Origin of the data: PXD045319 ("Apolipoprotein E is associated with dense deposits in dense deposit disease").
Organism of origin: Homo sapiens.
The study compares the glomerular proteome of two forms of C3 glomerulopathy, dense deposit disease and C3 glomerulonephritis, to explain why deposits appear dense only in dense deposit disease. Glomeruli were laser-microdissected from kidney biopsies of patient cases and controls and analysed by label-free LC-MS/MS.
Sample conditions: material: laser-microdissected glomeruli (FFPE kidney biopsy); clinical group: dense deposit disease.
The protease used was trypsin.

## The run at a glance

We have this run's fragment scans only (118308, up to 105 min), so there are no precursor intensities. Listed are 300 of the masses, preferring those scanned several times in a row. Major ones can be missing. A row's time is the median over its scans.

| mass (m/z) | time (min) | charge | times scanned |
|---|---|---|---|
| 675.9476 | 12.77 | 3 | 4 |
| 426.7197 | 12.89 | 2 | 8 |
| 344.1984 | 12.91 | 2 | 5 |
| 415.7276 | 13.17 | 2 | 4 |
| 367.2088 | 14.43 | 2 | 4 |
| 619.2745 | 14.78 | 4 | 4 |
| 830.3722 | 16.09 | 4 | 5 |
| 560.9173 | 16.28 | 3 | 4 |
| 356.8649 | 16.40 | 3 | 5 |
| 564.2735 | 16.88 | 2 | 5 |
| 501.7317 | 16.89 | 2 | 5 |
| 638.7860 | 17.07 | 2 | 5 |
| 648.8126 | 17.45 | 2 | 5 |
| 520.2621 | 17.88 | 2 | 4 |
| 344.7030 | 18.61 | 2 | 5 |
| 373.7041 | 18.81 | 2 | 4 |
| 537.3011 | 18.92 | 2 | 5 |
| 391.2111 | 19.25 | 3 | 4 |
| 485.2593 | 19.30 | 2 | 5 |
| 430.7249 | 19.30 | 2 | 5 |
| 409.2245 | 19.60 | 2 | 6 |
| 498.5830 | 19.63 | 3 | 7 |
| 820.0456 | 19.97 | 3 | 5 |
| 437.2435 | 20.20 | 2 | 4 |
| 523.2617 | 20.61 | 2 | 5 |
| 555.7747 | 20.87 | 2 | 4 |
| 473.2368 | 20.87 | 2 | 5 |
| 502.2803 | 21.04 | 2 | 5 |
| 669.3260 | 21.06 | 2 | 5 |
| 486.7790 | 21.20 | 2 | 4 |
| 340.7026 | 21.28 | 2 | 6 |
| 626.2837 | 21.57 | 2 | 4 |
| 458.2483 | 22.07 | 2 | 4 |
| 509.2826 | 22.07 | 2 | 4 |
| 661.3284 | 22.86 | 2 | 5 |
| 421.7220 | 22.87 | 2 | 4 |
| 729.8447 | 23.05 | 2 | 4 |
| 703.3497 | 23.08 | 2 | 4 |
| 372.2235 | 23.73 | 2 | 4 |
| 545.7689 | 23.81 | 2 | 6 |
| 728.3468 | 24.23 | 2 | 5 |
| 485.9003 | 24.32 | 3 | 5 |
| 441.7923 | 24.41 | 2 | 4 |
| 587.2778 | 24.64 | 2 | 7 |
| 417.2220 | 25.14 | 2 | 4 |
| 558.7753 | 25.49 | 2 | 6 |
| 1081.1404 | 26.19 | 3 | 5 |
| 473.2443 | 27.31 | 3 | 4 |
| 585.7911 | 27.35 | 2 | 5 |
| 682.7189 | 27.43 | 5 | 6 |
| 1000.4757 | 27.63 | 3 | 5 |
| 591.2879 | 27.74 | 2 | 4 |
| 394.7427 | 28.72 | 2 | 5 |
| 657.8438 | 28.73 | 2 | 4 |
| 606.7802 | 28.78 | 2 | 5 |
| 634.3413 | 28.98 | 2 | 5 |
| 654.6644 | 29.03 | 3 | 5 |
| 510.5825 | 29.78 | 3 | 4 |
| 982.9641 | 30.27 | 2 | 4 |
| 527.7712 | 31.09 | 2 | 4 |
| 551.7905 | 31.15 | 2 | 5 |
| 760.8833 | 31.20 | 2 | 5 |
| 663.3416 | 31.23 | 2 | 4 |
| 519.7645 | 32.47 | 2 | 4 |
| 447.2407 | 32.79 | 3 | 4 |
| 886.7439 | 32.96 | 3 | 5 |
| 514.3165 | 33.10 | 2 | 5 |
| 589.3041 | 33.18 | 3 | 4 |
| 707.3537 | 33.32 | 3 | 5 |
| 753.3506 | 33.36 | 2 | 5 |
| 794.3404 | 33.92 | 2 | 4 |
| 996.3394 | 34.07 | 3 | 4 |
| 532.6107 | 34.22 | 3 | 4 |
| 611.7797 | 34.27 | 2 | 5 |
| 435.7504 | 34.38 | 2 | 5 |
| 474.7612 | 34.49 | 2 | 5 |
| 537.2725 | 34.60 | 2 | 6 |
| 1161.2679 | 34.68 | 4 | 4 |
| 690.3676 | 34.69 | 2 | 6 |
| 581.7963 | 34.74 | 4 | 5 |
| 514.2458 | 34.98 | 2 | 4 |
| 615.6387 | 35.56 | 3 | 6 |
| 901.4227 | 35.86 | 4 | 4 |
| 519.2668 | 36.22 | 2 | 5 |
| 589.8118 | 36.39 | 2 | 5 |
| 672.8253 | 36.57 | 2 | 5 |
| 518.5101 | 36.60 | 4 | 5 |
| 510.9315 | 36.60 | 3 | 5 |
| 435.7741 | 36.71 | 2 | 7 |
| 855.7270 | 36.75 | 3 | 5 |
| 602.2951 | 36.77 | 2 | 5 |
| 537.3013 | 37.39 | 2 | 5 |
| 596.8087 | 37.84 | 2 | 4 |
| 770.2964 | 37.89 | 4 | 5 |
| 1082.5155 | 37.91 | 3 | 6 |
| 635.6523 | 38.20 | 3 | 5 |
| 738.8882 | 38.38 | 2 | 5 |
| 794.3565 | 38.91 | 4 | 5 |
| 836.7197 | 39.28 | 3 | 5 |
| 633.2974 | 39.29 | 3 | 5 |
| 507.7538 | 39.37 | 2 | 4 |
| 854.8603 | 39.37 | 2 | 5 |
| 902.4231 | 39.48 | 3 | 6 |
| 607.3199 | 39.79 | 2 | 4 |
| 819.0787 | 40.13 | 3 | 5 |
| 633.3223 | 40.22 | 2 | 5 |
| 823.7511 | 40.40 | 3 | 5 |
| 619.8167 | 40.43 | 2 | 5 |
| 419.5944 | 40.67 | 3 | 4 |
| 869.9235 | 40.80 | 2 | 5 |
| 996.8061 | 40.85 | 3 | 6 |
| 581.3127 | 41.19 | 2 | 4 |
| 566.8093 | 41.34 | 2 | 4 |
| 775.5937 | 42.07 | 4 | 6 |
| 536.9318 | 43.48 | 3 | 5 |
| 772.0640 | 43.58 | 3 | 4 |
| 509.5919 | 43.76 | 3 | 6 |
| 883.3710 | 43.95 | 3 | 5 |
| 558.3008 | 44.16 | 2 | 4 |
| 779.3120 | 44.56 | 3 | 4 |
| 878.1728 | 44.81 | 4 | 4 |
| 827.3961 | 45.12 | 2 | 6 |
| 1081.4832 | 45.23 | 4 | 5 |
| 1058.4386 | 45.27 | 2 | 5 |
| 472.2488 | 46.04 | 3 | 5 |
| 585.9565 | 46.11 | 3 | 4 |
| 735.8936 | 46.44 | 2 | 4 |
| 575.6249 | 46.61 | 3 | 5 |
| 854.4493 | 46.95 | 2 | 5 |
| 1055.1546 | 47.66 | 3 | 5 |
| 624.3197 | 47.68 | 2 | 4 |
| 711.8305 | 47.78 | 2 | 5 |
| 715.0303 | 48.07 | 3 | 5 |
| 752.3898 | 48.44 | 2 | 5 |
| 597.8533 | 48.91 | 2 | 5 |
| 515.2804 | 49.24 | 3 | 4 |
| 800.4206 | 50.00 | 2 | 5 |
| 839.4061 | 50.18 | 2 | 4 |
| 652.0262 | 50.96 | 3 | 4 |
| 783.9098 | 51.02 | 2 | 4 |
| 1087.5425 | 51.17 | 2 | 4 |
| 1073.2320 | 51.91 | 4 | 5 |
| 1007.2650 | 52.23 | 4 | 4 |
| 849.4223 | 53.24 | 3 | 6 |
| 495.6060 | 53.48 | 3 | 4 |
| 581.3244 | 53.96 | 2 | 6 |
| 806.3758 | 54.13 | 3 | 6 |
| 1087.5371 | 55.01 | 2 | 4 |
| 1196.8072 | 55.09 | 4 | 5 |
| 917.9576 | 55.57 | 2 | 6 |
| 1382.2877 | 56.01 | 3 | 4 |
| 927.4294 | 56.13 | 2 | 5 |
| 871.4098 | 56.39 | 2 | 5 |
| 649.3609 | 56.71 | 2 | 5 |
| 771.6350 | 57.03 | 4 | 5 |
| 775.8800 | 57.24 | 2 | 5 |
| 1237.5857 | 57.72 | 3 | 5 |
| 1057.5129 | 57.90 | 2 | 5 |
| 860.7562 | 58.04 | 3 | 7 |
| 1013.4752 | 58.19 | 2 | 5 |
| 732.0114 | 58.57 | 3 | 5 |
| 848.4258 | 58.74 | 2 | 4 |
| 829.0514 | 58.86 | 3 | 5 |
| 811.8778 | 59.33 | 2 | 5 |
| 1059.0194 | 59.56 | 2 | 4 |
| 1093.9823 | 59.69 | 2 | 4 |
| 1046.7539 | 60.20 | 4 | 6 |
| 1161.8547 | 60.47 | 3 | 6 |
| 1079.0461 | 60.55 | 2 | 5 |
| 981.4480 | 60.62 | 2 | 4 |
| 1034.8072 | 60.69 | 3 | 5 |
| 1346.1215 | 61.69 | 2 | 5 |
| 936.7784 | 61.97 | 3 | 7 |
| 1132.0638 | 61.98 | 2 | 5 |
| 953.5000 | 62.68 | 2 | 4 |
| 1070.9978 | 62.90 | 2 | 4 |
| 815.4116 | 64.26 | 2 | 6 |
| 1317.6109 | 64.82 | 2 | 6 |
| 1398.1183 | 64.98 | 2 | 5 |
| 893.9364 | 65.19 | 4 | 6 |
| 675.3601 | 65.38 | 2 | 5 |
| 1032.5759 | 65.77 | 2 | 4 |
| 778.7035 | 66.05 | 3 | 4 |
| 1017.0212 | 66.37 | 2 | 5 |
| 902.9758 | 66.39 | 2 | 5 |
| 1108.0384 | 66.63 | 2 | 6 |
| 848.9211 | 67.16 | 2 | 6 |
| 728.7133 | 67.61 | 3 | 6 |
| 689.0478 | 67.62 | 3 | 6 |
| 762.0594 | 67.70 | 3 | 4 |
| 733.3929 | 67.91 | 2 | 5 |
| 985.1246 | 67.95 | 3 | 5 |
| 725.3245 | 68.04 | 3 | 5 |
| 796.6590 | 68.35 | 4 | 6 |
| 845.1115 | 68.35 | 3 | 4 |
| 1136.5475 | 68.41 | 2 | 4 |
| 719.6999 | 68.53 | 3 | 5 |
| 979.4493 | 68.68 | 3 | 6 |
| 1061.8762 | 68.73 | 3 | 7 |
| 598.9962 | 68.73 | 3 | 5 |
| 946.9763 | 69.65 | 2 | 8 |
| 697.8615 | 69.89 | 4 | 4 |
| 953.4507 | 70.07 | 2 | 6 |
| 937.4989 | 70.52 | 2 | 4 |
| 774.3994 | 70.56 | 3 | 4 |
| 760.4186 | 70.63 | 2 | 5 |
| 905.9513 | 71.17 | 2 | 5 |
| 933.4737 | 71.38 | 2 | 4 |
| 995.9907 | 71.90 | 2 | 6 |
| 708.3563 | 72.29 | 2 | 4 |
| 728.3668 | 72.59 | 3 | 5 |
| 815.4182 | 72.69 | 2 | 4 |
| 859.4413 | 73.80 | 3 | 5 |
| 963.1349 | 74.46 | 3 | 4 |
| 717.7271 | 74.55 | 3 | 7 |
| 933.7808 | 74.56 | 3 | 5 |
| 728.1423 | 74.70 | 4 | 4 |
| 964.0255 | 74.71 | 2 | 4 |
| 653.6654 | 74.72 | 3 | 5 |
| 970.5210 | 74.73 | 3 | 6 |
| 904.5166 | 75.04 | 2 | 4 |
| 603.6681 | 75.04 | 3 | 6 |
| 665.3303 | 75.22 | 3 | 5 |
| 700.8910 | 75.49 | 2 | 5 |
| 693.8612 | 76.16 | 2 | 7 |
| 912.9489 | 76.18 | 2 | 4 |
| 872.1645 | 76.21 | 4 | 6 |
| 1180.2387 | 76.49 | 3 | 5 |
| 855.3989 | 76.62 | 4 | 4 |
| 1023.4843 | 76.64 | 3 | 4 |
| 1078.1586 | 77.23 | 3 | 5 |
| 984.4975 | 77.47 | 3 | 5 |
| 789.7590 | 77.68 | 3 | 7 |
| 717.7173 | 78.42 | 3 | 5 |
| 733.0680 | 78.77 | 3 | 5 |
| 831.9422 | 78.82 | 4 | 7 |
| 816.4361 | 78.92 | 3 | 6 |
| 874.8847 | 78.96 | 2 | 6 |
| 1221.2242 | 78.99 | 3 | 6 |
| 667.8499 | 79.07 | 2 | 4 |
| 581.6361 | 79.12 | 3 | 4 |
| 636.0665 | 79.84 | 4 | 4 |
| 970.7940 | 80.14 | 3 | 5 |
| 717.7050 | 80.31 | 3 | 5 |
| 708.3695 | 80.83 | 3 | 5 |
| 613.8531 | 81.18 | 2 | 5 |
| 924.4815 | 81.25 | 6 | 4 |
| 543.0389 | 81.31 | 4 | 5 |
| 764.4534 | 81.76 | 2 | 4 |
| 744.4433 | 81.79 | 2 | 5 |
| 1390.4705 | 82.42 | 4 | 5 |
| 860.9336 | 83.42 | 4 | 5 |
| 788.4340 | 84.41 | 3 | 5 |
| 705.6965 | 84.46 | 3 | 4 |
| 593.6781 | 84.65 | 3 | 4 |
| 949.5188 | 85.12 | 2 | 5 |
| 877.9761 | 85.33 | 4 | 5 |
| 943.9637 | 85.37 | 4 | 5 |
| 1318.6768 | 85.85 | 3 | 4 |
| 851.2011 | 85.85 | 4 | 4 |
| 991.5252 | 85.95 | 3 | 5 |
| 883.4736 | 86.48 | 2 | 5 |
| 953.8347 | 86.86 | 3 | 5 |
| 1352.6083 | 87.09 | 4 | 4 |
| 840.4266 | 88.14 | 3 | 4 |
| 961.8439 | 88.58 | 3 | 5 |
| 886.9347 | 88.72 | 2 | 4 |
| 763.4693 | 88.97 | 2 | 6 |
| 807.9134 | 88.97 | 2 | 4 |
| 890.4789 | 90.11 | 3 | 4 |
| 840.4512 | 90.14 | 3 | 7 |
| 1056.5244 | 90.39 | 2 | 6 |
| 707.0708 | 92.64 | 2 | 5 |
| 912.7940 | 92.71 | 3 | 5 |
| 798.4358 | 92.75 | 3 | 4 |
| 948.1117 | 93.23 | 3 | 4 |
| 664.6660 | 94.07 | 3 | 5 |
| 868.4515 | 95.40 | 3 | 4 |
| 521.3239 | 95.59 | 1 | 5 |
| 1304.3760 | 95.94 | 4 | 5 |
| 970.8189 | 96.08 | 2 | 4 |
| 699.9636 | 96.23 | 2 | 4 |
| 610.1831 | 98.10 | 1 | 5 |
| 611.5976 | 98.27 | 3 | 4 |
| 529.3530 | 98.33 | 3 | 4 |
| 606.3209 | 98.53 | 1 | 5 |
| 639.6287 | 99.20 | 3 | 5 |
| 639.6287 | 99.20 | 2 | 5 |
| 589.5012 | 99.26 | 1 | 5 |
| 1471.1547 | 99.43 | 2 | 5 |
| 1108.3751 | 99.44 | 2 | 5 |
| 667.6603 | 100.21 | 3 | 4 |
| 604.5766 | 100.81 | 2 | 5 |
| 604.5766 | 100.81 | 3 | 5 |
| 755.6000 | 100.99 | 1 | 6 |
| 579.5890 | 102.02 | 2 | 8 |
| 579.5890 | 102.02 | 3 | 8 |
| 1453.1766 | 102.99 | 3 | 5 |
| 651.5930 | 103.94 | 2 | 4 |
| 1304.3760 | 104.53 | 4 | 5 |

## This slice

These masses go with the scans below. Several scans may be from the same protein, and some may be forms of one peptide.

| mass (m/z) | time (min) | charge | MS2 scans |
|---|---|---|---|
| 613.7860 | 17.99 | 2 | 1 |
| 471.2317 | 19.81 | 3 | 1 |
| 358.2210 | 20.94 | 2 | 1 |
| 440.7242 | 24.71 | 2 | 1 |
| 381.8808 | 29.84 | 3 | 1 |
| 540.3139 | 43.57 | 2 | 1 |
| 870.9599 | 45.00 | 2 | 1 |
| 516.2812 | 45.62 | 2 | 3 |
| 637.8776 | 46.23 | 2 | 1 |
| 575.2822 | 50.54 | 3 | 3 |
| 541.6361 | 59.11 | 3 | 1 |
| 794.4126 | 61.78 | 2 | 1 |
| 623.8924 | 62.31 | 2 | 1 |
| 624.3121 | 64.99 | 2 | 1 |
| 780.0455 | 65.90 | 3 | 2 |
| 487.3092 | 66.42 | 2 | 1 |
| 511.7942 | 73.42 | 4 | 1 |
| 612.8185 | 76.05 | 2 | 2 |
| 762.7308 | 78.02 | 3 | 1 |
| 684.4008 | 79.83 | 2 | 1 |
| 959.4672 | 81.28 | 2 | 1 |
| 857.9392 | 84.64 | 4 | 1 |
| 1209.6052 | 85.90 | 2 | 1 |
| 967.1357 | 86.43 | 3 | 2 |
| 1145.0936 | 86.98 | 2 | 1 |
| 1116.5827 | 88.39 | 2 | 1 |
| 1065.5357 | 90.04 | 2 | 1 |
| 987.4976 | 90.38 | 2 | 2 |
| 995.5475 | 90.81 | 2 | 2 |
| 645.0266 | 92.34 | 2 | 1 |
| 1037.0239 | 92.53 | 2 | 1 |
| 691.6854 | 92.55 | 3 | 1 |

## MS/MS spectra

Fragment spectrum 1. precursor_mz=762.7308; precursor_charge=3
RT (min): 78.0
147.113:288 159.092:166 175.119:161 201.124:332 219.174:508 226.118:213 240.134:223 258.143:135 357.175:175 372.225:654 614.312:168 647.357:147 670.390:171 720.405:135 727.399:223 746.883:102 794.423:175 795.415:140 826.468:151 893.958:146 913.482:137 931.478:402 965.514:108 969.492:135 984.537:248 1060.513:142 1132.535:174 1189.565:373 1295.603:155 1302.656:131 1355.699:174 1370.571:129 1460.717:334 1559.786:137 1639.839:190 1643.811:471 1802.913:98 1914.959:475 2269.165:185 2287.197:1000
Peaks accounted for:
147.113,y1 +K
372.225,y3 +PQ
647.357,y5 +FQ
794.423,y6 +F
931.478,y7 +H
1060.513,y8 +E
1189.565,y9 +E
1302.656,y10 +I
1460.717,y12 +SA
1559.786,y13 +V
258.143,b2 +KE
614.312,b5 +LNE
727.399,b6 +L
826.468,b7 +V
913.482,b8 +S
984.537,b9 +A
1355.699,b12 +IEE
746.883,b13^2+ +H
1639.839,b14 +F
893.958,b15^2+ +F
1914.959,b16 +Q
240.134,b2-H2O
226.118,internal-QP
357.175,internal-ELN
Sequence: KELNELVSAIEEHFFQPQK (confident, 99%)

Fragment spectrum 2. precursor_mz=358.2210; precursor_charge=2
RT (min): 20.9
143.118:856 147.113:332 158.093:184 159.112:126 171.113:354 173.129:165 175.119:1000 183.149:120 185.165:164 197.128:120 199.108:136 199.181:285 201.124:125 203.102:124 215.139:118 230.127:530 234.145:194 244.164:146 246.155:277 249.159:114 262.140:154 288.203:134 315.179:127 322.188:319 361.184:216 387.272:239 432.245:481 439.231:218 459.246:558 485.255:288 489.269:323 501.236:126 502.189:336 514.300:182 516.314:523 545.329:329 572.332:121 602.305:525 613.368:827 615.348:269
Peaks accounted for:
147.113,y1 +K
234.145,y2 +S
432.245,y4 +PT
545.329,y5 +L
171.113,b2 +AV
143.118,a2
Sequence: AVLPTSK (probable, 85%) / none of these (unlikely, 15%)

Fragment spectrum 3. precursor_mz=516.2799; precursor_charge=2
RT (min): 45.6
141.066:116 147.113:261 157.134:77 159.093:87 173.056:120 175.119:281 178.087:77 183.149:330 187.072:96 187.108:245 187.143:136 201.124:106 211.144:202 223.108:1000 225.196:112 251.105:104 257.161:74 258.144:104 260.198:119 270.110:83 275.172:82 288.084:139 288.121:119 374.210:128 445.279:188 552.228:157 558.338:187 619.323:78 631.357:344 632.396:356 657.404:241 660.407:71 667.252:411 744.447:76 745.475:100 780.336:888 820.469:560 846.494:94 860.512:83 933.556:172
Peaks accounted for:
147.113,y1 +K
275.172,y2 +Q
445.279,y4 +GI
631.357,y5 +W
744.447,y6 +L
187.072,b2 +AD
288.121,b3 +T
257.161,y2-H2O
258.144,y2-NH3
270.110,b3-H2O
159.093,immonium W
Sequence: ADTLWGIQK (confident, 99%)

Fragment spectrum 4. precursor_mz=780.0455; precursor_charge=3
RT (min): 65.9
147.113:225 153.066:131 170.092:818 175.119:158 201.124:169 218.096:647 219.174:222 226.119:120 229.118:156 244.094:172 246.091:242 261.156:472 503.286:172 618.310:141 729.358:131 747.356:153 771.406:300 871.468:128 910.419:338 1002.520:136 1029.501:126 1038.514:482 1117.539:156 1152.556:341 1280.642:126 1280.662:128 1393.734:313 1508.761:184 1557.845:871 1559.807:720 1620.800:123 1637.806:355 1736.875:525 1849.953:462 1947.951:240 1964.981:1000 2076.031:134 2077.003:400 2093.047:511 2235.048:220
Peaks accounted for:
147.113,y1 +K
261.156,y2 +N
503.286,y4 +EI
618.310,y5 +D
747.356,y6 +E
910.419,y7 +Y
1038.514,y8 +K
1152.556,y9 +N
1280.642,y10 +K
1393.734,y11 +L
1508.761,y12 +D
1637.806,y13 +E
1736.875,y14 +V
1849.953,y15 +L
1964.981,y16 +D
2093.047,y17 +Q
246.091,b2 +NM
1947.951,y16-NH3
2076.031,y17-NH3
218.096,a2
201.124,internal-DL-CO
229.118,internal-DL
244.094,internal-QD
Sequence: NMQDLVEDLKNKYEDEINK (confident, 99%)

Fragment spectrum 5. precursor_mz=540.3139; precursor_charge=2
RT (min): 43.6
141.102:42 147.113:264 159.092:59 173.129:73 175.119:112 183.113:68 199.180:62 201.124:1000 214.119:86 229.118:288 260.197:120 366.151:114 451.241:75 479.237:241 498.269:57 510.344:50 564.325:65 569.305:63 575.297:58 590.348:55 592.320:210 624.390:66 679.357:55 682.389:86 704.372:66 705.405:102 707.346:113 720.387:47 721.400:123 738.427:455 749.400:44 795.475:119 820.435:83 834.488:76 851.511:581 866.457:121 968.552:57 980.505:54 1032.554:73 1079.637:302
Peaks accounted for:
147.113,y1 +K
260.197,y2 +L
510.344,y4 +HI
738.427,y6 +NN
851.511,y7 +L
229.118,b2 +DL
707.346,b6
820.435,b7 +I
721.400,y6-NH3
834.488,y7-NH3
201.124,a2
679.357,a6
366.151,internal-NNH
479.237,internal-LNNH
Sequence: DLLNNHILK (confident, 99%)

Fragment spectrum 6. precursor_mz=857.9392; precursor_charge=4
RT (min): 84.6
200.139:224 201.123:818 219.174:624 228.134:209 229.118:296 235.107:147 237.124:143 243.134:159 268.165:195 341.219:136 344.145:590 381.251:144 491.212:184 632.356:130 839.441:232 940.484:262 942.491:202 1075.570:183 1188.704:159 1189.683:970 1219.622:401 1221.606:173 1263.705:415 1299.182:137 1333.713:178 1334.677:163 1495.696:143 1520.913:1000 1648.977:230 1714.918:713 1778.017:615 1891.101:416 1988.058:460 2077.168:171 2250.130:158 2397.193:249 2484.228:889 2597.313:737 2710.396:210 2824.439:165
Peaks accounted for:
839.441,y8
940.484,y9 +T
1263.705,y12 +PLI
632.356,y12^2+
2250.130,y20
2397.193,y21 +F
2484.228,y22 +S
2597.313,y23 +L
2710.396,y24 +L
2824.439,y25 +N
229.118,b2 +DL
344.145,b3 +D
491.212,b4 +F
201.123,a2
200.139,internal-IN-CO
228.134,internal-IN
235.107,internal-SF
341.219,internal-INL
Sequence: DLDFINLLSFDFHGSWEKPLITGHNSPLSK isolated at M+1 (probable, 90%)

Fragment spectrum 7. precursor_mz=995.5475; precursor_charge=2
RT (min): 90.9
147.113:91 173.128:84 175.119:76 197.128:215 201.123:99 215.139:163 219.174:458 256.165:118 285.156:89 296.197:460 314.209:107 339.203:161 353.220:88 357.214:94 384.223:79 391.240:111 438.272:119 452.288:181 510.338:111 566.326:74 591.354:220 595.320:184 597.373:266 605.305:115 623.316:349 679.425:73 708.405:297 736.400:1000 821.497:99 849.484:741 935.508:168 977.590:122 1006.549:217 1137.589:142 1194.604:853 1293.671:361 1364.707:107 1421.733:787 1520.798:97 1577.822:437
Peaks accounted for:
147.113,y1 +K
391.240,y3 +LM
591.354,y5 +SI
935.508,y8 +C[Carbamidomethyl]AI
1006.549,y9 +A
1137.589,y10 +M
1194.604,y11 +G
1293.671,y12 +V
1364.707,y13 +A
1421.733,y14 +G
1520.798,y15 +V
1577.822,y16 +G
215.139,b2 +IT
314.209,b3 +V
197.128,b2-H2O
296.197,b3-H2O
452.288,b5-H2O
173.128,internal-TV-CO
201.123,internal-TV
256.165,internal-VVG
285.156,internal-GVGA
357.214,internal-TVVG
Sequence: ITVVGVGAVGMAC[Carbamidomethyl]AISILMK (confident, 99%)

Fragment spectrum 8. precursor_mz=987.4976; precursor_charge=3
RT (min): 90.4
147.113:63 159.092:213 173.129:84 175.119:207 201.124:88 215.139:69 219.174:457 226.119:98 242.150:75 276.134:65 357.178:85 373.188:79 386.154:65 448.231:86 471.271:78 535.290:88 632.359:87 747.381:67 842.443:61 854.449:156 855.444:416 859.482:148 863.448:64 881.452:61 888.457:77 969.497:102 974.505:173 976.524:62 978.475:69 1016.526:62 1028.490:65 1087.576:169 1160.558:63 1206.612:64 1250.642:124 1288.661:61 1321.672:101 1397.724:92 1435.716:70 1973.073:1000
Peaks accounted for:
147.113,y1 +K
535.290,y4 +TWT
1028.490,b9
159.092,immonium W
Sequence: MPLGFTFSFPC[Carbamidomethyl]QQTSLDAGILITWTK isolated at M+1 (possible, 40%) / none of these (possible, 60%)

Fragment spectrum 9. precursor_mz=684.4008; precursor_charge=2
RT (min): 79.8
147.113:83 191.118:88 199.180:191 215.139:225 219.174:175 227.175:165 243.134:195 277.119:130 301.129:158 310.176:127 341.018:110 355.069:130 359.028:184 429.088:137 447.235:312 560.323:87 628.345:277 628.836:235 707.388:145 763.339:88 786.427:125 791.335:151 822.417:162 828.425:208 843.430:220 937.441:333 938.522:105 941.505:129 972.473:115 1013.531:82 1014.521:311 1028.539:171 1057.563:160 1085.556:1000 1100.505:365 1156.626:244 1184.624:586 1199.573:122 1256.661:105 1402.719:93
Peaks accounted for:
147.113,y1 +K
828.425,y8
941.505,y9 +I
1028.539,y10 +S
227.175,b2 +IL
199.180,a2
Sequence: ILLSIGGYLFGSK (probable, 90%)
Probable co-eluting peptide: LELVHHGPMAVAFEVYDDFLHYK (4+, m/z 683.34): b2 243.134, y2 310.176, y3 447.235, y4 560.323, y5 707.388, b7 786.427, y6 822.417, y7 937.441, b9 1014.521, b10 1085.556, y8 1100.505, b11 1184.624, y9 1199.573

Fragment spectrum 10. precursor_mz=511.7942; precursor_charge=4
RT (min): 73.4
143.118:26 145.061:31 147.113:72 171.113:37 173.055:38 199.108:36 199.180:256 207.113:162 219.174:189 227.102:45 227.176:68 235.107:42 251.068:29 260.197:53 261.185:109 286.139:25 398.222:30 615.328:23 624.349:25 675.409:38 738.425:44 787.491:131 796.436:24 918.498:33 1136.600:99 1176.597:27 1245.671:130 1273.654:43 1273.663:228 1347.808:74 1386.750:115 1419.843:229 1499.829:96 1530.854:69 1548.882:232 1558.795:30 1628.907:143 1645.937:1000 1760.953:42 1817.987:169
Relative to scan 5, the neutral mass is about 964.53 Da heavier. The peaks in common include that scan's y1, y2 and y6.
Peaks accounted for:
147.113,y1 +K
260.197,y2 +L
738.425,y6
1419.843,y12
1548.882,y13 +E
1645.937,y14 +P
1760.953,y15 +D
1817.987,y16 +G
227.176,b2 +IL
1628.907,y14-NH3
199.180,a2
143.118,internal-LG-CO
145.061,internal-GD-CO
171.113,internal-LG
173.055,internal-GD
199.108,internal-PE-CO
227.102,internal-PE
286.139,internal-LGD
Sequence: ILGDPEALRDLLNNHILK (probable, 90%)

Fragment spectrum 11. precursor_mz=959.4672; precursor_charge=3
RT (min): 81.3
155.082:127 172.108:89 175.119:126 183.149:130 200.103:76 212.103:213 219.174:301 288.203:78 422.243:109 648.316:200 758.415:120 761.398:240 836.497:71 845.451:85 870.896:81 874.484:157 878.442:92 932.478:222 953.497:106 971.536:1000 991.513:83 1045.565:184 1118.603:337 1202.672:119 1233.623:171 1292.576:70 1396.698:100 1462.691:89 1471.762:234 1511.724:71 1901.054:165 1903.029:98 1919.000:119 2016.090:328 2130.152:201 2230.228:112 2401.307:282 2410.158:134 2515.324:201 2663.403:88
Peaks accounted for:
175.119,y1 +R
288.203,y2 +L
648.316,y5 +C[Carbamidomethyl]AE
761.398,y6 +L
874.484,y7 +L
971.536,y8 +P
1118.603,y9 +F
1233.623,y10 +D
1396.698,y11 +Y
1511.724,y12 +D
2410.158,y20
200.103,b2 +QA
1462.691,b14-H2O
870.896,b16-H2O^2+
172.108,a2
155.082,internal-GP
Sequence: QAGPIC[Carbamidomethyl]LVAHNGFDYDFPLLC[Carbamidomethyl]AELR (confident, 99%)

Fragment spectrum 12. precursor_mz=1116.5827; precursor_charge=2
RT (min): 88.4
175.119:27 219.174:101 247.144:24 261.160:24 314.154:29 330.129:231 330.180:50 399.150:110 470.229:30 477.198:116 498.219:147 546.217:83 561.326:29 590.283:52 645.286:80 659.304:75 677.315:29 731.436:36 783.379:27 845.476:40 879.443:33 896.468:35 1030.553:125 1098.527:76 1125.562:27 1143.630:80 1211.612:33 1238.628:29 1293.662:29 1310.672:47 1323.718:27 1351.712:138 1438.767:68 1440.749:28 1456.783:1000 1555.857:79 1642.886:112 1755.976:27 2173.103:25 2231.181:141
Peaks accounted for:
561.326,y5
731.436,y7 +GI
845.476,y8 +N
1030.553,y10 +GQ
1143.630,y11 +L
1456.783,y14 +PCI
1555.857,y15 +V
1642.886,y16 +S
1755.976,y17 +L
330.129,b3 +DDV
477.198,b4 +F
590.283,b5 +L
677.315,b6 +S
1438.767,y14-H2O
659.304,b6-H2O
247.144,internal-VF
261.160,internal-FL
314.154,internal-PCI
Sequence: DDVFLSVPCILGQNGISDLVK (confident, 99%)

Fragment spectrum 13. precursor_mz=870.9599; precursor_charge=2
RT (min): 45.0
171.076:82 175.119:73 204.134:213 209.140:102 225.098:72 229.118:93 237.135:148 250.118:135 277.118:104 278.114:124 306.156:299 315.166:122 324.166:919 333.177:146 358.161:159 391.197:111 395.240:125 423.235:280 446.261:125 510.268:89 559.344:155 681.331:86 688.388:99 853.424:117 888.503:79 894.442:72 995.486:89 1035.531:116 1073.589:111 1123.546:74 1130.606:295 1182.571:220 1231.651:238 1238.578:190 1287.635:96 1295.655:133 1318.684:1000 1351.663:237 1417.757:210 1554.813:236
Peaks accounted for:
204.134,y2 +GK
333.177,y3 +E
446.261,y4 +L
559.344,y5 +L
688.388,y6 +E
888.503,y8 +SL
1073.589,y11 +GGA
1130.606,y12 +G
1231.651,y13 +T
1318.684,y14 +S
1417.757,y15 +V
1554.813,y16 +H
324.166,b3 +VSH
423.235,b4 +V
510.268,b5 +S
853.424,b10
1182.571,b13 +SLE
1295.655,b14 +L
315.166,y3-H2O
306.156,b3-H2O
1035.531,b12-H2O
395.240,a4
209.140,internal-HV-CO
225.098,internal-SH
237.135,internal-HV
Sequence: VSHVSTGGGASLELLEGK (confident, 99%)

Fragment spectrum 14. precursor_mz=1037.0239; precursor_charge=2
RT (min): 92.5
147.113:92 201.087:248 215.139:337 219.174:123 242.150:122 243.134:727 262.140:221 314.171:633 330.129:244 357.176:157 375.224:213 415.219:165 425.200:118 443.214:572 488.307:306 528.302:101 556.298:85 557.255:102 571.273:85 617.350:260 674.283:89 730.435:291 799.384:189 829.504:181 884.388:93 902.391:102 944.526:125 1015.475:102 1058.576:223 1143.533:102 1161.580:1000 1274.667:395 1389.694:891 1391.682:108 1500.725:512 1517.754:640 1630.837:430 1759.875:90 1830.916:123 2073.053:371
Peaks accounted for:
147.113,y1 +K
262.140,y2 +D
375.224,y3 +L
488.307,y4 +L
617.350,y5 +E
730.435,y6 +L
829.504,y7 +V
944.526,y8 +D
1058.576,y9 +N
1161.580,y10 +C
1274.667,y11 +I
1389.694,y12 +D
1517.754,y13 +Q
1630.837,y14 +L
1759.875,y15 +E
1830.916,y16 +A
243.134,b2 +IE
314.171,b3 +A
443.214,b4 +E
556.298,b5 +L
799.384,b7 +QD
1015.475,b9 +IC
1500.725,y13-NH3
425.200,b4-H2O
215.139,a2
415.219,a4
528.302,a5
2073.053,precursor
201.087,internal-EA
242.150,internal-LQ
330.129,internal-EAE
357.176,internal-LQD
Sequence: IEAELQDICNDVLELLDK (confident, 99%)

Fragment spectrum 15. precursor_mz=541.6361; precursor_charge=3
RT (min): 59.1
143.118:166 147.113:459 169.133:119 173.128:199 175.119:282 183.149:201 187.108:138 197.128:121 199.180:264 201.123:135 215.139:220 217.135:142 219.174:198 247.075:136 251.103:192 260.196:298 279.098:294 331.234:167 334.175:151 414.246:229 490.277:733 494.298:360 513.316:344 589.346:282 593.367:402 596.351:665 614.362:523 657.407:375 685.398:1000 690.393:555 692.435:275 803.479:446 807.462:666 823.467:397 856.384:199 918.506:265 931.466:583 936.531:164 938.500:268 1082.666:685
Peaks accounted for: none made
Sequence: unknown

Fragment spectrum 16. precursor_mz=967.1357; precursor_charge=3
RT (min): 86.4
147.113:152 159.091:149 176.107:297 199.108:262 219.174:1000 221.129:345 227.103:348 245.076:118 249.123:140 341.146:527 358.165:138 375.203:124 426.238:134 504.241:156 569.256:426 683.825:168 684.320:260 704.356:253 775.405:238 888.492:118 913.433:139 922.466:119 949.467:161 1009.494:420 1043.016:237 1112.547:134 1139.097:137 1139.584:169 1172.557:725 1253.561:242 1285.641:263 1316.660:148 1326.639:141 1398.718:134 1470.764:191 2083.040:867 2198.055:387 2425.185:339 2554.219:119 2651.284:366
Peaks accounted for:
147.113,y1 +K
504.241,y4 +ENN
704.356,y6 +SI
922.466,y8 +FA
1009.494,y9 +S
1172.557,y10 +Y
1285.641,y11 +I
1398.718,y12 +L
2083.040,y18
2198.055,y19 +D
2425.185,y21 +NI
2554.219,y22 +E
2651.284,y23 +P
249.123,b2 +FT
221.129,a2
199.108,internal-TP
227.103,internal-PE
341.146,internal-PEN
569.256,internal-PENID
Sequence: FTPENIDPFLCSHLIYSFASIENNK (confident, 99%)

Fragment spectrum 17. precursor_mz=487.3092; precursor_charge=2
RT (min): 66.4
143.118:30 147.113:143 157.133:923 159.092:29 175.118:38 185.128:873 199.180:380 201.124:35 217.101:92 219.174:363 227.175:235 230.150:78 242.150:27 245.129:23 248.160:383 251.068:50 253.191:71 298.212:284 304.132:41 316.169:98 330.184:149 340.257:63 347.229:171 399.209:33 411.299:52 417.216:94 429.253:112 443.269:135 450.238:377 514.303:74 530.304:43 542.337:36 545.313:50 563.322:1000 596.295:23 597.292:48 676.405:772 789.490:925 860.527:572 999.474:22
Peaks accounted for:
147.113,y1 +K
248.160,y2 +T
347.229,y3 +V
450.238,y4 +C
563.322,y5 +L
676.405,y6 +I
789.490,y7 +L
860.527,y8 +A
185.128,b2 +LA
298.212,b3 +L
411.299,b4 +I
230.150,y2-H2O
545.313,y5-H2O
157.133,a2
199.180,internal-LI-CO
201.124,internal-VT
217.101,internal-LC
227.175,internal-LI
304.132,internal-CVT
316.169,internal-LCV
330.184,internal-ILC
340.257,internal-LIL
417.216,internal-LCVT
429.253,internal-ILCV
443.269,internal-LILC
Sequence: LALILCVTK (confident, 99%)

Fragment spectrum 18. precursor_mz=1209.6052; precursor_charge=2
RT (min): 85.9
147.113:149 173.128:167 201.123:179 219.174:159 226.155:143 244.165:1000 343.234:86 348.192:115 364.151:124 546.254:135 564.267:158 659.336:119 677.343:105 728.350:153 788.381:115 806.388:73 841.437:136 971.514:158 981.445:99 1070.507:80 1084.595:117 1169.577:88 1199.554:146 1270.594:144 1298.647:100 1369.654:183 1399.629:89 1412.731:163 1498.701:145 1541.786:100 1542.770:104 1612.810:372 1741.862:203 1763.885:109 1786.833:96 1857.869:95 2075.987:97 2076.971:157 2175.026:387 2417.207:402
Peaks accounted for:
147.113,y1 +K
244.165,y2 +P
343.234,y3 +V
971.514,y9
1084.595,y10 +L
1412.731,y13 +NDV
1541.786,y14 +E
1612.810,y15 +A
1741.862,y16 +E
201.123,b2 +SL
348.192,b3 +F
564.267,b5 +TD
677.343,b6 +L
806.388,b7 +E
1786.833,b16
1857.869,b17 +A
2075.987,b19 +FA
2175.026,b20 +V
226.155,y2-H2O
546.254,b5-H2O
659.336,b6-H2O
788.381,b7-H2O
173.128,a2
364.151,internal-FTD
Sequence: SLFTDLEAENDVLHCVAFAVPK (confident, 99%)

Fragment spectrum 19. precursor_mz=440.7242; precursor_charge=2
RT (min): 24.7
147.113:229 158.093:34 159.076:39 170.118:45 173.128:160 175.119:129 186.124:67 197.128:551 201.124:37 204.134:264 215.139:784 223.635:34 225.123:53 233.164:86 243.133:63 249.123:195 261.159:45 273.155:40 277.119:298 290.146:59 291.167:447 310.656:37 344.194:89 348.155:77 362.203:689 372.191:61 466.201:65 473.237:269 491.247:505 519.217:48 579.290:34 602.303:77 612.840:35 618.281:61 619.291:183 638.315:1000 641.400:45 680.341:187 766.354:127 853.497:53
Peaks accounted for:
147.113,y1 +K
362.203,y3 +QS
491.247,y4 +E
638.315,y5 +F
243.133,b2 +EL
344.194,y3-H2O
473.237,y4-H2O
310.656,y5-H2O^2+
225.123,b2-H2O
372.191,b3-H2O
215.139,a2
233.164,internal-LF-CO
249.123,internal-FE-CO
261.159,internal-LF
277.119,internal-FE
Sequence: ELFEQSK (confident, 98%)

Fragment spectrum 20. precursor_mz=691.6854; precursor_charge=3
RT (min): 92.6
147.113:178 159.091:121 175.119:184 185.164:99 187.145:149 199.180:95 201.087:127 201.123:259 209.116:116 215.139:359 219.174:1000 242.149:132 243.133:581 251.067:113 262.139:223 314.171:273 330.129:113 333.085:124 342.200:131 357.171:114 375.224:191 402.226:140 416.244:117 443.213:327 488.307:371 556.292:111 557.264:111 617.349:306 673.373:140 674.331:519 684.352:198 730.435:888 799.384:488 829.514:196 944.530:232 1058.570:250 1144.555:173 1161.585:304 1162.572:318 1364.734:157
The same neutral mass as scan 14, in a different charge state and at about the same time. The peaks in common include scan 14's y2, y3, y4, y5, y6, y8, y9 and y10.
Peaks accounted for:
147.113,y1 +K
262.139,y2 +D
375.224,y3 +L
488.307,y4 +L
617.349,y5 +E
730.435,y6 +L
944.530,y8 +DV
1058.570,y9 +N
1161.585,y10 +C
243.133,b2 +IE
314.171,b3 +A
443.213,b4 +E
556.292,b5 +L
684.352,b6 +Q
799.384,b7 +D
1144.555,y10-NH3
215.139,a2
201.087,internal-EA
242.149,internal-LQ
330.129,internal-EAE
333.085,internal-CND
342.200,internal-VLE
Sequence: IEAELQDICNDVLELLDK (confident, 99%)

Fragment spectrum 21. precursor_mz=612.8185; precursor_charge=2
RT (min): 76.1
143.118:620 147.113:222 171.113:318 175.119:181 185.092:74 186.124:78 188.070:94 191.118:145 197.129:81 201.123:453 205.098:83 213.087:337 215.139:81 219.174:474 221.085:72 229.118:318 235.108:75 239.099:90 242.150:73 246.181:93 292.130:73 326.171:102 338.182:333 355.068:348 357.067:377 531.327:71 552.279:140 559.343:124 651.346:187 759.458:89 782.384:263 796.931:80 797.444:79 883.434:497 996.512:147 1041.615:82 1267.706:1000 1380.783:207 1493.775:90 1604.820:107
Peaks accounted for:
175.119,y1 +R
338.182,y2 +Y
552.279,y4 +VD
651.346,y5 +V
782.384,y6 +M
883.434,y7 +T
996.512,y8 +L
229.118,b2 +DL
201.123,a2
Sequence: DLLTMVVDYR (confident, 99%)

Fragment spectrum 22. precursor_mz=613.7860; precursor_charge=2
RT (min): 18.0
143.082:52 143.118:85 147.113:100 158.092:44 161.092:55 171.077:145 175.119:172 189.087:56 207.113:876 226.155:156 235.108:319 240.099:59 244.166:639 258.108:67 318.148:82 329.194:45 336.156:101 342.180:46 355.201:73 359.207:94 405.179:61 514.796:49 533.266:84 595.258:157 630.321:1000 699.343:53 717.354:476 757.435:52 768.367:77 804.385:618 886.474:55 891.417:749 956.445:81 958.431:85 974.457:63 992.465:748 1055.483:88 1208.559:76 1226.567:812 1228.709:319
Peaks accounted for:
175.119,y1 +R
359.207,y3 +PS
533.266,y5 +SS
630.321,y6 +P
717.354,y7 +S
804.385,y8 +S
891.417,y9 +S
992.465,y10 +T
235.108,b2 +SF
336.156,b3 +T
158.092,y1-NH3
342.180,y3-NH3
699.343,y7-H2O
974.457,y10-H2O
318.148,b3-H2O
405.179,b4-H2O
207.113,a2
1226.567,precursor
161.092,internal-TS-CO
171.077,internal-TS-H2O
189.087,internal-TS
Sequence: SFTSSSPSSPSR (confident, 99%)

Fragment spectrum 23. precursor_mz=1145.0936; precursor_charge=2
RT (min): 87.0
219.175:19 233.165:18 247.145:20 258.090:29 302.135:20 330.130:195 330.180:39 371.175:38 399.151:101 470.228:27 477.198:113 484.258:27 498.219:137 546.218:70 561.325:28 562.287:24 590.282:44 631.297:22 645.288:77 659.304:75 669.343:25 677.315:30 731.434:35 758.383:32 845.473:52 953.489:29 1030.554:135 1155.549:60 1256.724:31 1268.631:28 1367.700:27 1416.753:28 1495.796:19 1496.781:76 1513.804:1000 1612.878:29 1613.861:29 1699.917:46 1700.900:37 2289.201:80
Against scan 12, this peptide measures about 57.02 Da heavier. Recurring here: scan 12's b3, b4, b5, b6, y5, y7, y8 and y10. Shifted by that mass: scan 12's y14 to 1513.804, y15 to 1612.878, y16 to 1699.917.
Peaks accounted for:
561.325,y5
731.434,y7 +GI
845.473,y8 +N
1030.554,y10 +GQ
1256.724,y12 +IL
1416.753,y13 +C[Carbamidomethyl]
1513.804,y14 +P
1612.878,y15 +V
1699.917,y16 +S
330.130,b3 +DDV
477.198,b4 +F
590.282,b5 +L
677.315,b6 +S
1495.796,y14-H2O
1496.781,y14-NH3
659.304,b6-H2O
302.135,a3
562.287,a5
247.145,internal-VF
258.090,internal-PC[Carbamidomethyl]
371.175,internal-PC[Carbamidomethyl]I
484.258,internal-PC[Carbamidomethyl]IL
669.343,internal-PC[Carbamidomethyl]ILGQ
Sequence: DDVFLSVPC[Carbamidomethyl]ILGQNGISDLVK (confident, 99%)

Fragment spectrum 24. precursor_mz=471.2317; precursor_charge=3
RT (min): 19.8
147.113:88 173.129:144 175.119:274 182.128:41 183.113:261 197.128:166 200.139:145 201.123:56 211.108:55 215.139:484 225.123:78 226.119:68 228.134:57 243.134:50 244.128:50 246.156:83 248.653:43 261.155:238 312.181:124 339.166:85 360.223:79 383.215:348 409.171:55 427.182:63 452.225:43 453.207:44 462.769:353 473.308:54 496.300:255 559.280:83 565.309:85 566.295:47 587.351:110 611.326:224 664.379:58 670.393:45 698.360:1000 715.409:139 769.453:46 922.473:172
Peaks accounted for:
175.119,y1 +R
246.156,y2 +A
559.280,y5 +PTD
201.123,b2 +SI
183.113,b2-H2O
173.129,a2
Sequence: SIVATDHEPTDAR (probable, 90%)
Probable co-eluting peptide: QVQNLVNK (2+, m/z 471.77): y1 147.113, b2 228.134, y2 261.155, y3 360.223, y4 473.308, y5 587.351, y6 715.409

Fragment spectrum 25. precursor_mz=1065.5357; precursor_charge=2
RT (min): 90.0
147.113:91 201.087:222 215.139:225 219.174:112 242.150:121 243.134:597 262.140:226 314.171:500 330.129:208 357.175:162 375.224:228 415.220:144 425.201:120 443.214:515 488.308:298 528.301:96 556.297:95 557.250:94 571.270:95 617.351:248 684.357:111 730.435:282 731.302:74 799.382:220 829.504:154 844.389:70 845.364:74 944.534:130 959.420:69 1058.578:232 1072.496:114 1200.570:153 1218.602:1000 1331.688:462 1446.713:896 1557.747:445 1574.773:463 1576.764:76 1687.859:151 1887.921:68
Against scan 20, the neutral mass is about 57.02 Da heavier. Recurring here: scan 20's y1, y2, y3, y4, y5, y6, y8 and y9. Moved by the same mass: scan 20's y10 to 1218.602.
Peaks accounted for:
147.113,y1 +K
262.140,y2 +D
375.224,y3 +L
488.308,y4 +L
617.351,y5 +E
730.435,y6 +L
829.504,y7 +V
944.534,y8 +D
1058.578,y9 +N
1218.602,y10 +C[Carbamidomethyl]
1331.688,y11 +I
1446.713,y12 +D
1574.773,y13 +Q
1687.859,y14 +L
1887.921,y16 +AE
243.134,b2 +IE
314.171,b3 +A
443.214,b4 +E
556.297,b5 +L
684.357,b6 +Q
799.382,b7 +D
1072.496,b9 +IC[Carbamidomethyl]
1557.747,y13-NH3
425.201,b4-H2O
215.139,a2
415.220,a4
528.301,a5
201.087,internal-EA
242.150,internal-LQ
330.129,internal-EAE
357.175,internal-LQD
Sequence: IEAELQDIC[Carbamidomethyl]NDVLELLDK (confident, 99%)

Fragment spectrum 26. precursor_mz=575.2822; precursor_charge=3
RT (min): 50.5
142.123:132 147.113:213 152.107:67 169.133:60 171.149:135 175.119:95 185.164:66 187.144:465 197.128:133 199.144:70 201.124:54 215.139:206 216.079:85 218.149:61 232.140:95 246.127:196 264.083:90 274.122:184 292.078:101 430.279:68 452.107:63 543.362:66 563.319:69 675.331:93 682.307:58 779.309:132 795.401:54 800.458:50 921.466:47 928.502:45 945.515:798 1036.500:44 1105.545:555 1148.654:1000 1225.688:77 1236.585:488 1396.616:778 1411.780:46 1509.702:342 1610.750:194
Peaks accounted for:
147.113,y1 +K
218.149,y2 +A
563.319,y5 +PFT
945.515,y8 +PER
1105.545,y9 +C[Carbamidomethyl]
1236.585,y10 +M
1396.616,y11 +C[Carbamidomethyl]
1509.702,y12 +L
1610.750,y13 +T
215.139,b2 +LT
201.124,y2-NH3
197.128,b2-H2O
187.144,a2
246.127,internal-LC[Carbamidomethyl]-CO
264.083,internal-C[Carbamidomethyl]M-CO
274.122,internal-LC[Carbamidomethyl]
292.078,internal-C[Carbamidomethyl]M
452.107,internal-C[Carbamidomethyl]MC[Carbamidomethyl]
Sequence: LTLC[Carbamidomethyl]MC[Carbamidomethyl]PERPFTAK (confident, 99%)

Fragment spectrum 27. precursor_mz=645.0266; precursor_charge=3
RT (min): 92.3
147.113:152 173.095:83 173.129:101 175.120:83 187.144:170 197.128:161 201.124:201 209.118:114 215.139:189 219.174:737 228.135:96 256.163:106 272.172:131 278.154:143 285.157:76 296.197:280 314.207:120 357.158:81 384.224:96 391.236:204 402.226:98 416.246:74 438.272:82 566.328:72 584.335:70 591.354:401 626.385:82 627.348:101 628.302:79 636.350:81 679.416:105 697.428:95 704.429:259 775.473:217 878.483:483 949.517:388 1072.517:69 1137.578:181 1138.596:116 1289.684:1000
Compared with scan 7, the neutral mass is about 57.02 Da lighter. Recurring here: that scan's b2, b3, y1, y3 and y5. Shifted by that mass: scan 7's y8 to 878.483, y9 to 949.517, y11 to 1137.578.
Peaks accounted for:
147.113,y1 +K
278.154,y2 +M
391.236,y3 +L
591.354,y5 +SI
704.429,y6 +I
775.473,y7 +A
878.483,y8 +C
949.517,y9 +A
1137.578,y11 +GM
215.139,b2 +IT
314.207,b3 +V
626.385,b7
697.428,b8 +A
1289.684,y13-H2O
197.128,b2-H2O
296.197,b3-H2O
679.416,b8-H2O
187.144,a2
173.129,internal-TV-CO
201.124,internal-TV
228.135,internal-VGA
256.163,internal-VVG
285.157,internal-GVGA
Sequence: ITVVGVGAVGMACAISILMK (confident, 99%)

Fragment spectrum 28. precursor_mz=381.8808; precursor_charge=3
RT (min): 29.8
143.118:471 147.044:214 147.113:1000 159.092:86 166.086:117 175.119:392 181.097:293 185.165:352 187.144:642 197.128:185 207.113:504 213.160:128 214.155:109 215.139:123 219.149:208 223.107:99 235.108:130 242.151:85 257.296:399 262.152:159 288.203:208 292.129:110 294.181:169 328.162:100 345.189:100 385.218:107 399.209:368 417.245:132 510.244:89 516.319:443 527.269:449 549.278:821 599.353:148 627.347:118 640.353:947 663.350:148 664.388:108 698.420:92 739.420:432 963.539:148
Peaks accounted for:
175.119,y1 +R
262.152,y2 +S
399.209,y3 +H
527.269,y4 +Q
640.353,y5 +L
739.420,y6 +V
292.129,b2 +YQ
510.244,y4-NH3
963.539,y8-NH3
599.353,b5-H2O
Sequence: YQLVLQHSR (confident, 99%)

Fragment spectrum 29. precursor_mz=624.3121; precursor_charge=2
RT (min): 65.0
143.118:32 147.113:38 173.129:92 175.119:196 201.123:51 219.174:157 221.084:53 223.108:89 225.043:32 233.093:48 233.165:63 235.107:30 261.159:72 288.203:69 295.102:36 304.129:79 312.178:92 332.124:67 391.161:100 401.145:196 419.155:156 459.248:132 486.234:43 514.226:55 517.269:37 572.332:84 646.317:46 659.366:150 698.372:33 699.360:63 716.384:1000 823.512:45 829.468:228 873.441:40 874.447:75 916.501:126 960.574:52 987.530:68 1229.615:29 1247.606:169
Peaks accounted for:
175.119,y1 +R
312.178,y2 +H
459.248,y3 +F
572.332,y4 +L
659.366,y5 +S
716.384,y6 +G
829.468,y7 +L
916.501,y8 +S
332.124,b3 +[Gln->pyro-Glu]-QGY
419.155,b4 +S
698.372,y6-H2O
699.360,y6-NH3
401.145,b4-H2O
514.226,b5-H2O
304.129,a3
391.161,a4
173.129,internal-SL-CO
201.123,internal-SL
233.165,internal-LF-CO
261.159,internal-LF
Sequence: [Gln->pyro-Glu]-QGYSLGSLFHR (confident, 99%)

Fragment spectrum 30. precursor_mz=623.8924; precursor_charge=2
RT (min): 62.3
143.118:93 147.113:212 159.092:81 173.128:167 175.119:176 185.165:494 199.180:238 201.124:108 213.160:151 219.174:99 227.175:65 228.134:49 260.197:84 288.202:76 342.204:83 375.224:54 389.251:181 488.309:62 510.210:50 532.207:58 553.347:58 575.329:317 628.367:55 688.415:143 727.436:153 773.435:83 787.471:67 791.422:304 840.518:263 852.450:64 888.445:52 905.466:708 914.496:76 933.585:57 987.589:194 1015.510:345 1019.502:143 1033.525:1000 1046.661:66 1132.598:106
Peaks accounted for:
147.113,y1 +K
260.197,y2 +L
933.585,y8
1046.661,y9 +L
201.124,b2 +SL
628.367,b6
727.436,b7 +V
840.518,b8 +L
987.589,b9 +F
173.128,a2
Sequence: SLLGK[Methyl]DVLFLK (likely, 80%) / SLLGKD[Methyl]VLFLK (unlikely, 5%)

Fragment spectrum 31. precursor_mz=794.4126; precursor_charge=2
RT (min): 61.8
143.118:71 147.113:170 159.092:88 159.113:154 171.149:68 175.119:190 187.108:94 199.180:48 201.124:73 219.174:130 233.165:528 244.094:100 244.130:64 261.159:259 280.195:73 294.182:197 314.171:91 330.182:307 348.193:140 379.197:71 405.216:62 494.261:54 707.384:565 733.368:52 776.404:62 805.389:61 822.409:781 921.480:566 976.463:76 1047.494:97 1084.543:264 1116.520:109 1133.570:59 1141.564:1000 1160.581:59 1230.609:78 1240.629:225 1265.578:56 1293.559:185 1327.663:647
Peaks accounted for: none made
Sequence: unknown

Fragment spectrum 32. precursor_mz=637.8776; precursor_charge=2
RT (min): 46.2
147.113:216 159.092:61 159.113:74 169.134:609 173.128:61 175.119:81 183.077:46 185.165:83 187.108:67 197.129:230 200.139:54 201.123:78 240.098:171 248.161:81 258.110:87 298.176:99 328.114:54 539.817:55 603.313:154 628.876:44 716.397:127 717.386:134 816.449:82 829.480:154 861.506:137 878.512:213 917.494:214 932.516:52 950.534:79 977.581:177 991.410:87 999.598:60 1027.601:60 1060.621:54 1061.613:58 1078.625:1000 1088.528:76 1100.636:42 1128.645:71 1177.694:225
Peaks accounted for:
147.113,y1 +K
248.161,y2 +T
878.512,y7
977.581,y8 +V
1078.625,y9 +T
539.817,y9^2+
1177.694,y10 +V
197.129,b2 +PV
298.176,b3 +T
1027.601,b9
1128.645,b10 +T
1060.621,y9-H2O
169.134,a2
999.598,a9
628.876,precursor-H2O^2+
173.128,internal-VT-CO
201.123,internal-VT
Sequence: PVTVYRPTLTK (confident, 99%)

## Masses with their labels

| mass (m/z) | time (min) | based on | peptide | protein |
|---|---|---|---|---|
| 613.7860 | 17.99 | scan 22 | SFTSSSPSSPSR | SORBS2 |
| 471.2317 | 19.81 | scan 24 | SIVATDHEPTDAR | ENPEP |
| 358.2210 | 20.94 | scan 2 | AVLPTSK | PGM2 |
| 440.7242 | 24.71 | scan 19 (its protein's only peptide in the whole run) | ELFEQSK | ALMS1 (rests on one peptide) |
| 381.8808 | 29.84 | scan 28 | YQLVLQHSR | TGFBI |
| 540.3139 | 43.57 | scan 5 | DLLNNHILK | TGFBI |
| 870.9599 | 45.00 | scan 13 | VSHVSTGGGASLELLEGK | PGK1 (or a close relative) |
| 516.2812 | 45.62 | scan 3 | ADTLWGIQK | LDHA |
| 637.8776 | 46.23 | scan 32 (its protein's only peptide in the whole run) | PVTVYRPTLTK | POSTN (rests on one peptide) |
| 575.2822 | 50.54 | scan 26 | LTLC[Carbamidomethyl]MC[Carbamidomethyl]PERPFTAK | TREX2 |
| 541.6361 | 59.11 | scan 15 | unknown | - |
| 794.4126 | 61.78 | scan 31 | unknown | - |
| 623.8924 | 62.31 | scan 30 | SLLGK[Methyl]DVLFLK (site uncertain) | PGK1 (or a close relative) |
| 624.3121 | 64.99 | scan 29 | [Gln->pyro-Glu]-QGYSLGSLFHR | TREX2 |
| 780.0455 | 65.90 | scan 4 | NMQDLVEDLKNKYEDEINK | KRT6B (or a close relative), a contaminant |
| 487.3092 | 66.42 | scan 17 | LALILCVTK | CASP14, a contaminant |
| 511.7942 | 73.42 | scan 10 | ILGDPEALRDLLNNHILK | TGFBI |
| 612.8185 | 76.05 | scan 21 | DLLTMVVDYR | PEA15 |
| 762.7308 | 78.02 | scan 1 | KELNELVSAIEEHFFQPQK | PGM2 |
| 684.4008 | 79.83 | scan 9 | ILLSIGGYLFGSK | CHI3L2 |
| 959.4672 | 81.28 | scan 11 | QAGPIC[Carbamidomethyl]LVAHNGFDYDFPLLC[Carbamidomethyl]AELR | TREX2 |
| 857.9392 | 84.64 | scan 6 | DLDFINLLSFDFHGSWEKPLITGHNSPLSK isolated at M+1 | CHI3L2 |
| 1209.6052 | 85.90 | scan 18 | SLFTDLEAENDVLHCVAFAVPK | A2M |
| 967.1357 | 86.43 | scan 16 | FTPENIDPFLCSHLIYSFASIENNK | CHI3L2 |
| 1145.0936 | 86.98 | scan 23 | DDVFLSVPC[Carbamidomethyl]ILGQNGISDLVK | LDHA |
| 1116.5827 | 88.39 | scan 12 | DDVFLSVPCILGQNGISDLVK | LDHA |
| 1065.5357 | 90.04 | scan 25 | IEAELQDIC[Carbamidomethyl]NDVLELLDK | YWHAB |
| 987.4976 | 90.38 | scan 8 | MPLGFTFSFPC[Carbamidomethyl]QQTSLDAGILITWTK isolated at M+1 (only a guess) | HK1, if the peptide is right |
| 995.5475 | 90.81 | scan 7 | ITVVGVGAVGMAC[Carbamidomethyl]AISILMK | LDHA |
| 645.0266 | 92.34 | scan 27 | ITVVGVGAVGMACAISILMK | LDHA |
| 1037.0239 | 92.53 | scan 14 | IEAELQDICNDVLELLDK | YWHAB |
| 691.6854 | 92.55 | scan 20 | IEAELQDICNDVLELLDK | YWHAB |

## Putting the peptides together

- Scans 1 and 2: 2 peptides of Phosphopentomutase (PGM2, Q96G03). These scans cover residues 534-540 and 586-604 of its 612 residues.
- Scans 3, 7, 12, 23 and 27: 3 peptides of L-lactate dehydrogenase A chain (LDHA, P00338). These scans cover residues 23-42, 285-305 and 320-328 of its 332 residues.
- Scans 5, 10 and 28: 3 peptides of Transforming growth factor-beta-induced protein ig-h3 (TGFBI, Q15582). These scans cover residues 30-38 and 296-313 of its 683 residues.
- Scans 6, 9 and 16: 3 peptides of Chitinase-3-like protein 2 (CHI3L2, Q15782). These scans cover residues 46-70, 97-109 and 203-232 of its 390 residues.
- Scans 11, 26 and 29: 3 peptides of Three prime repair exonuclease 2 (TREX2, Q9BQ50). These scans cover residues 60-73, 108-132 and 168-178 of its 236 residues.
- Scans 13 and 30: 2 peptides of Phosphoglycerate kinase 1 (PGK1, P00558). These scans cover residues 87-97 and 389-406 of its 417 residues. Each could also come from a close relative.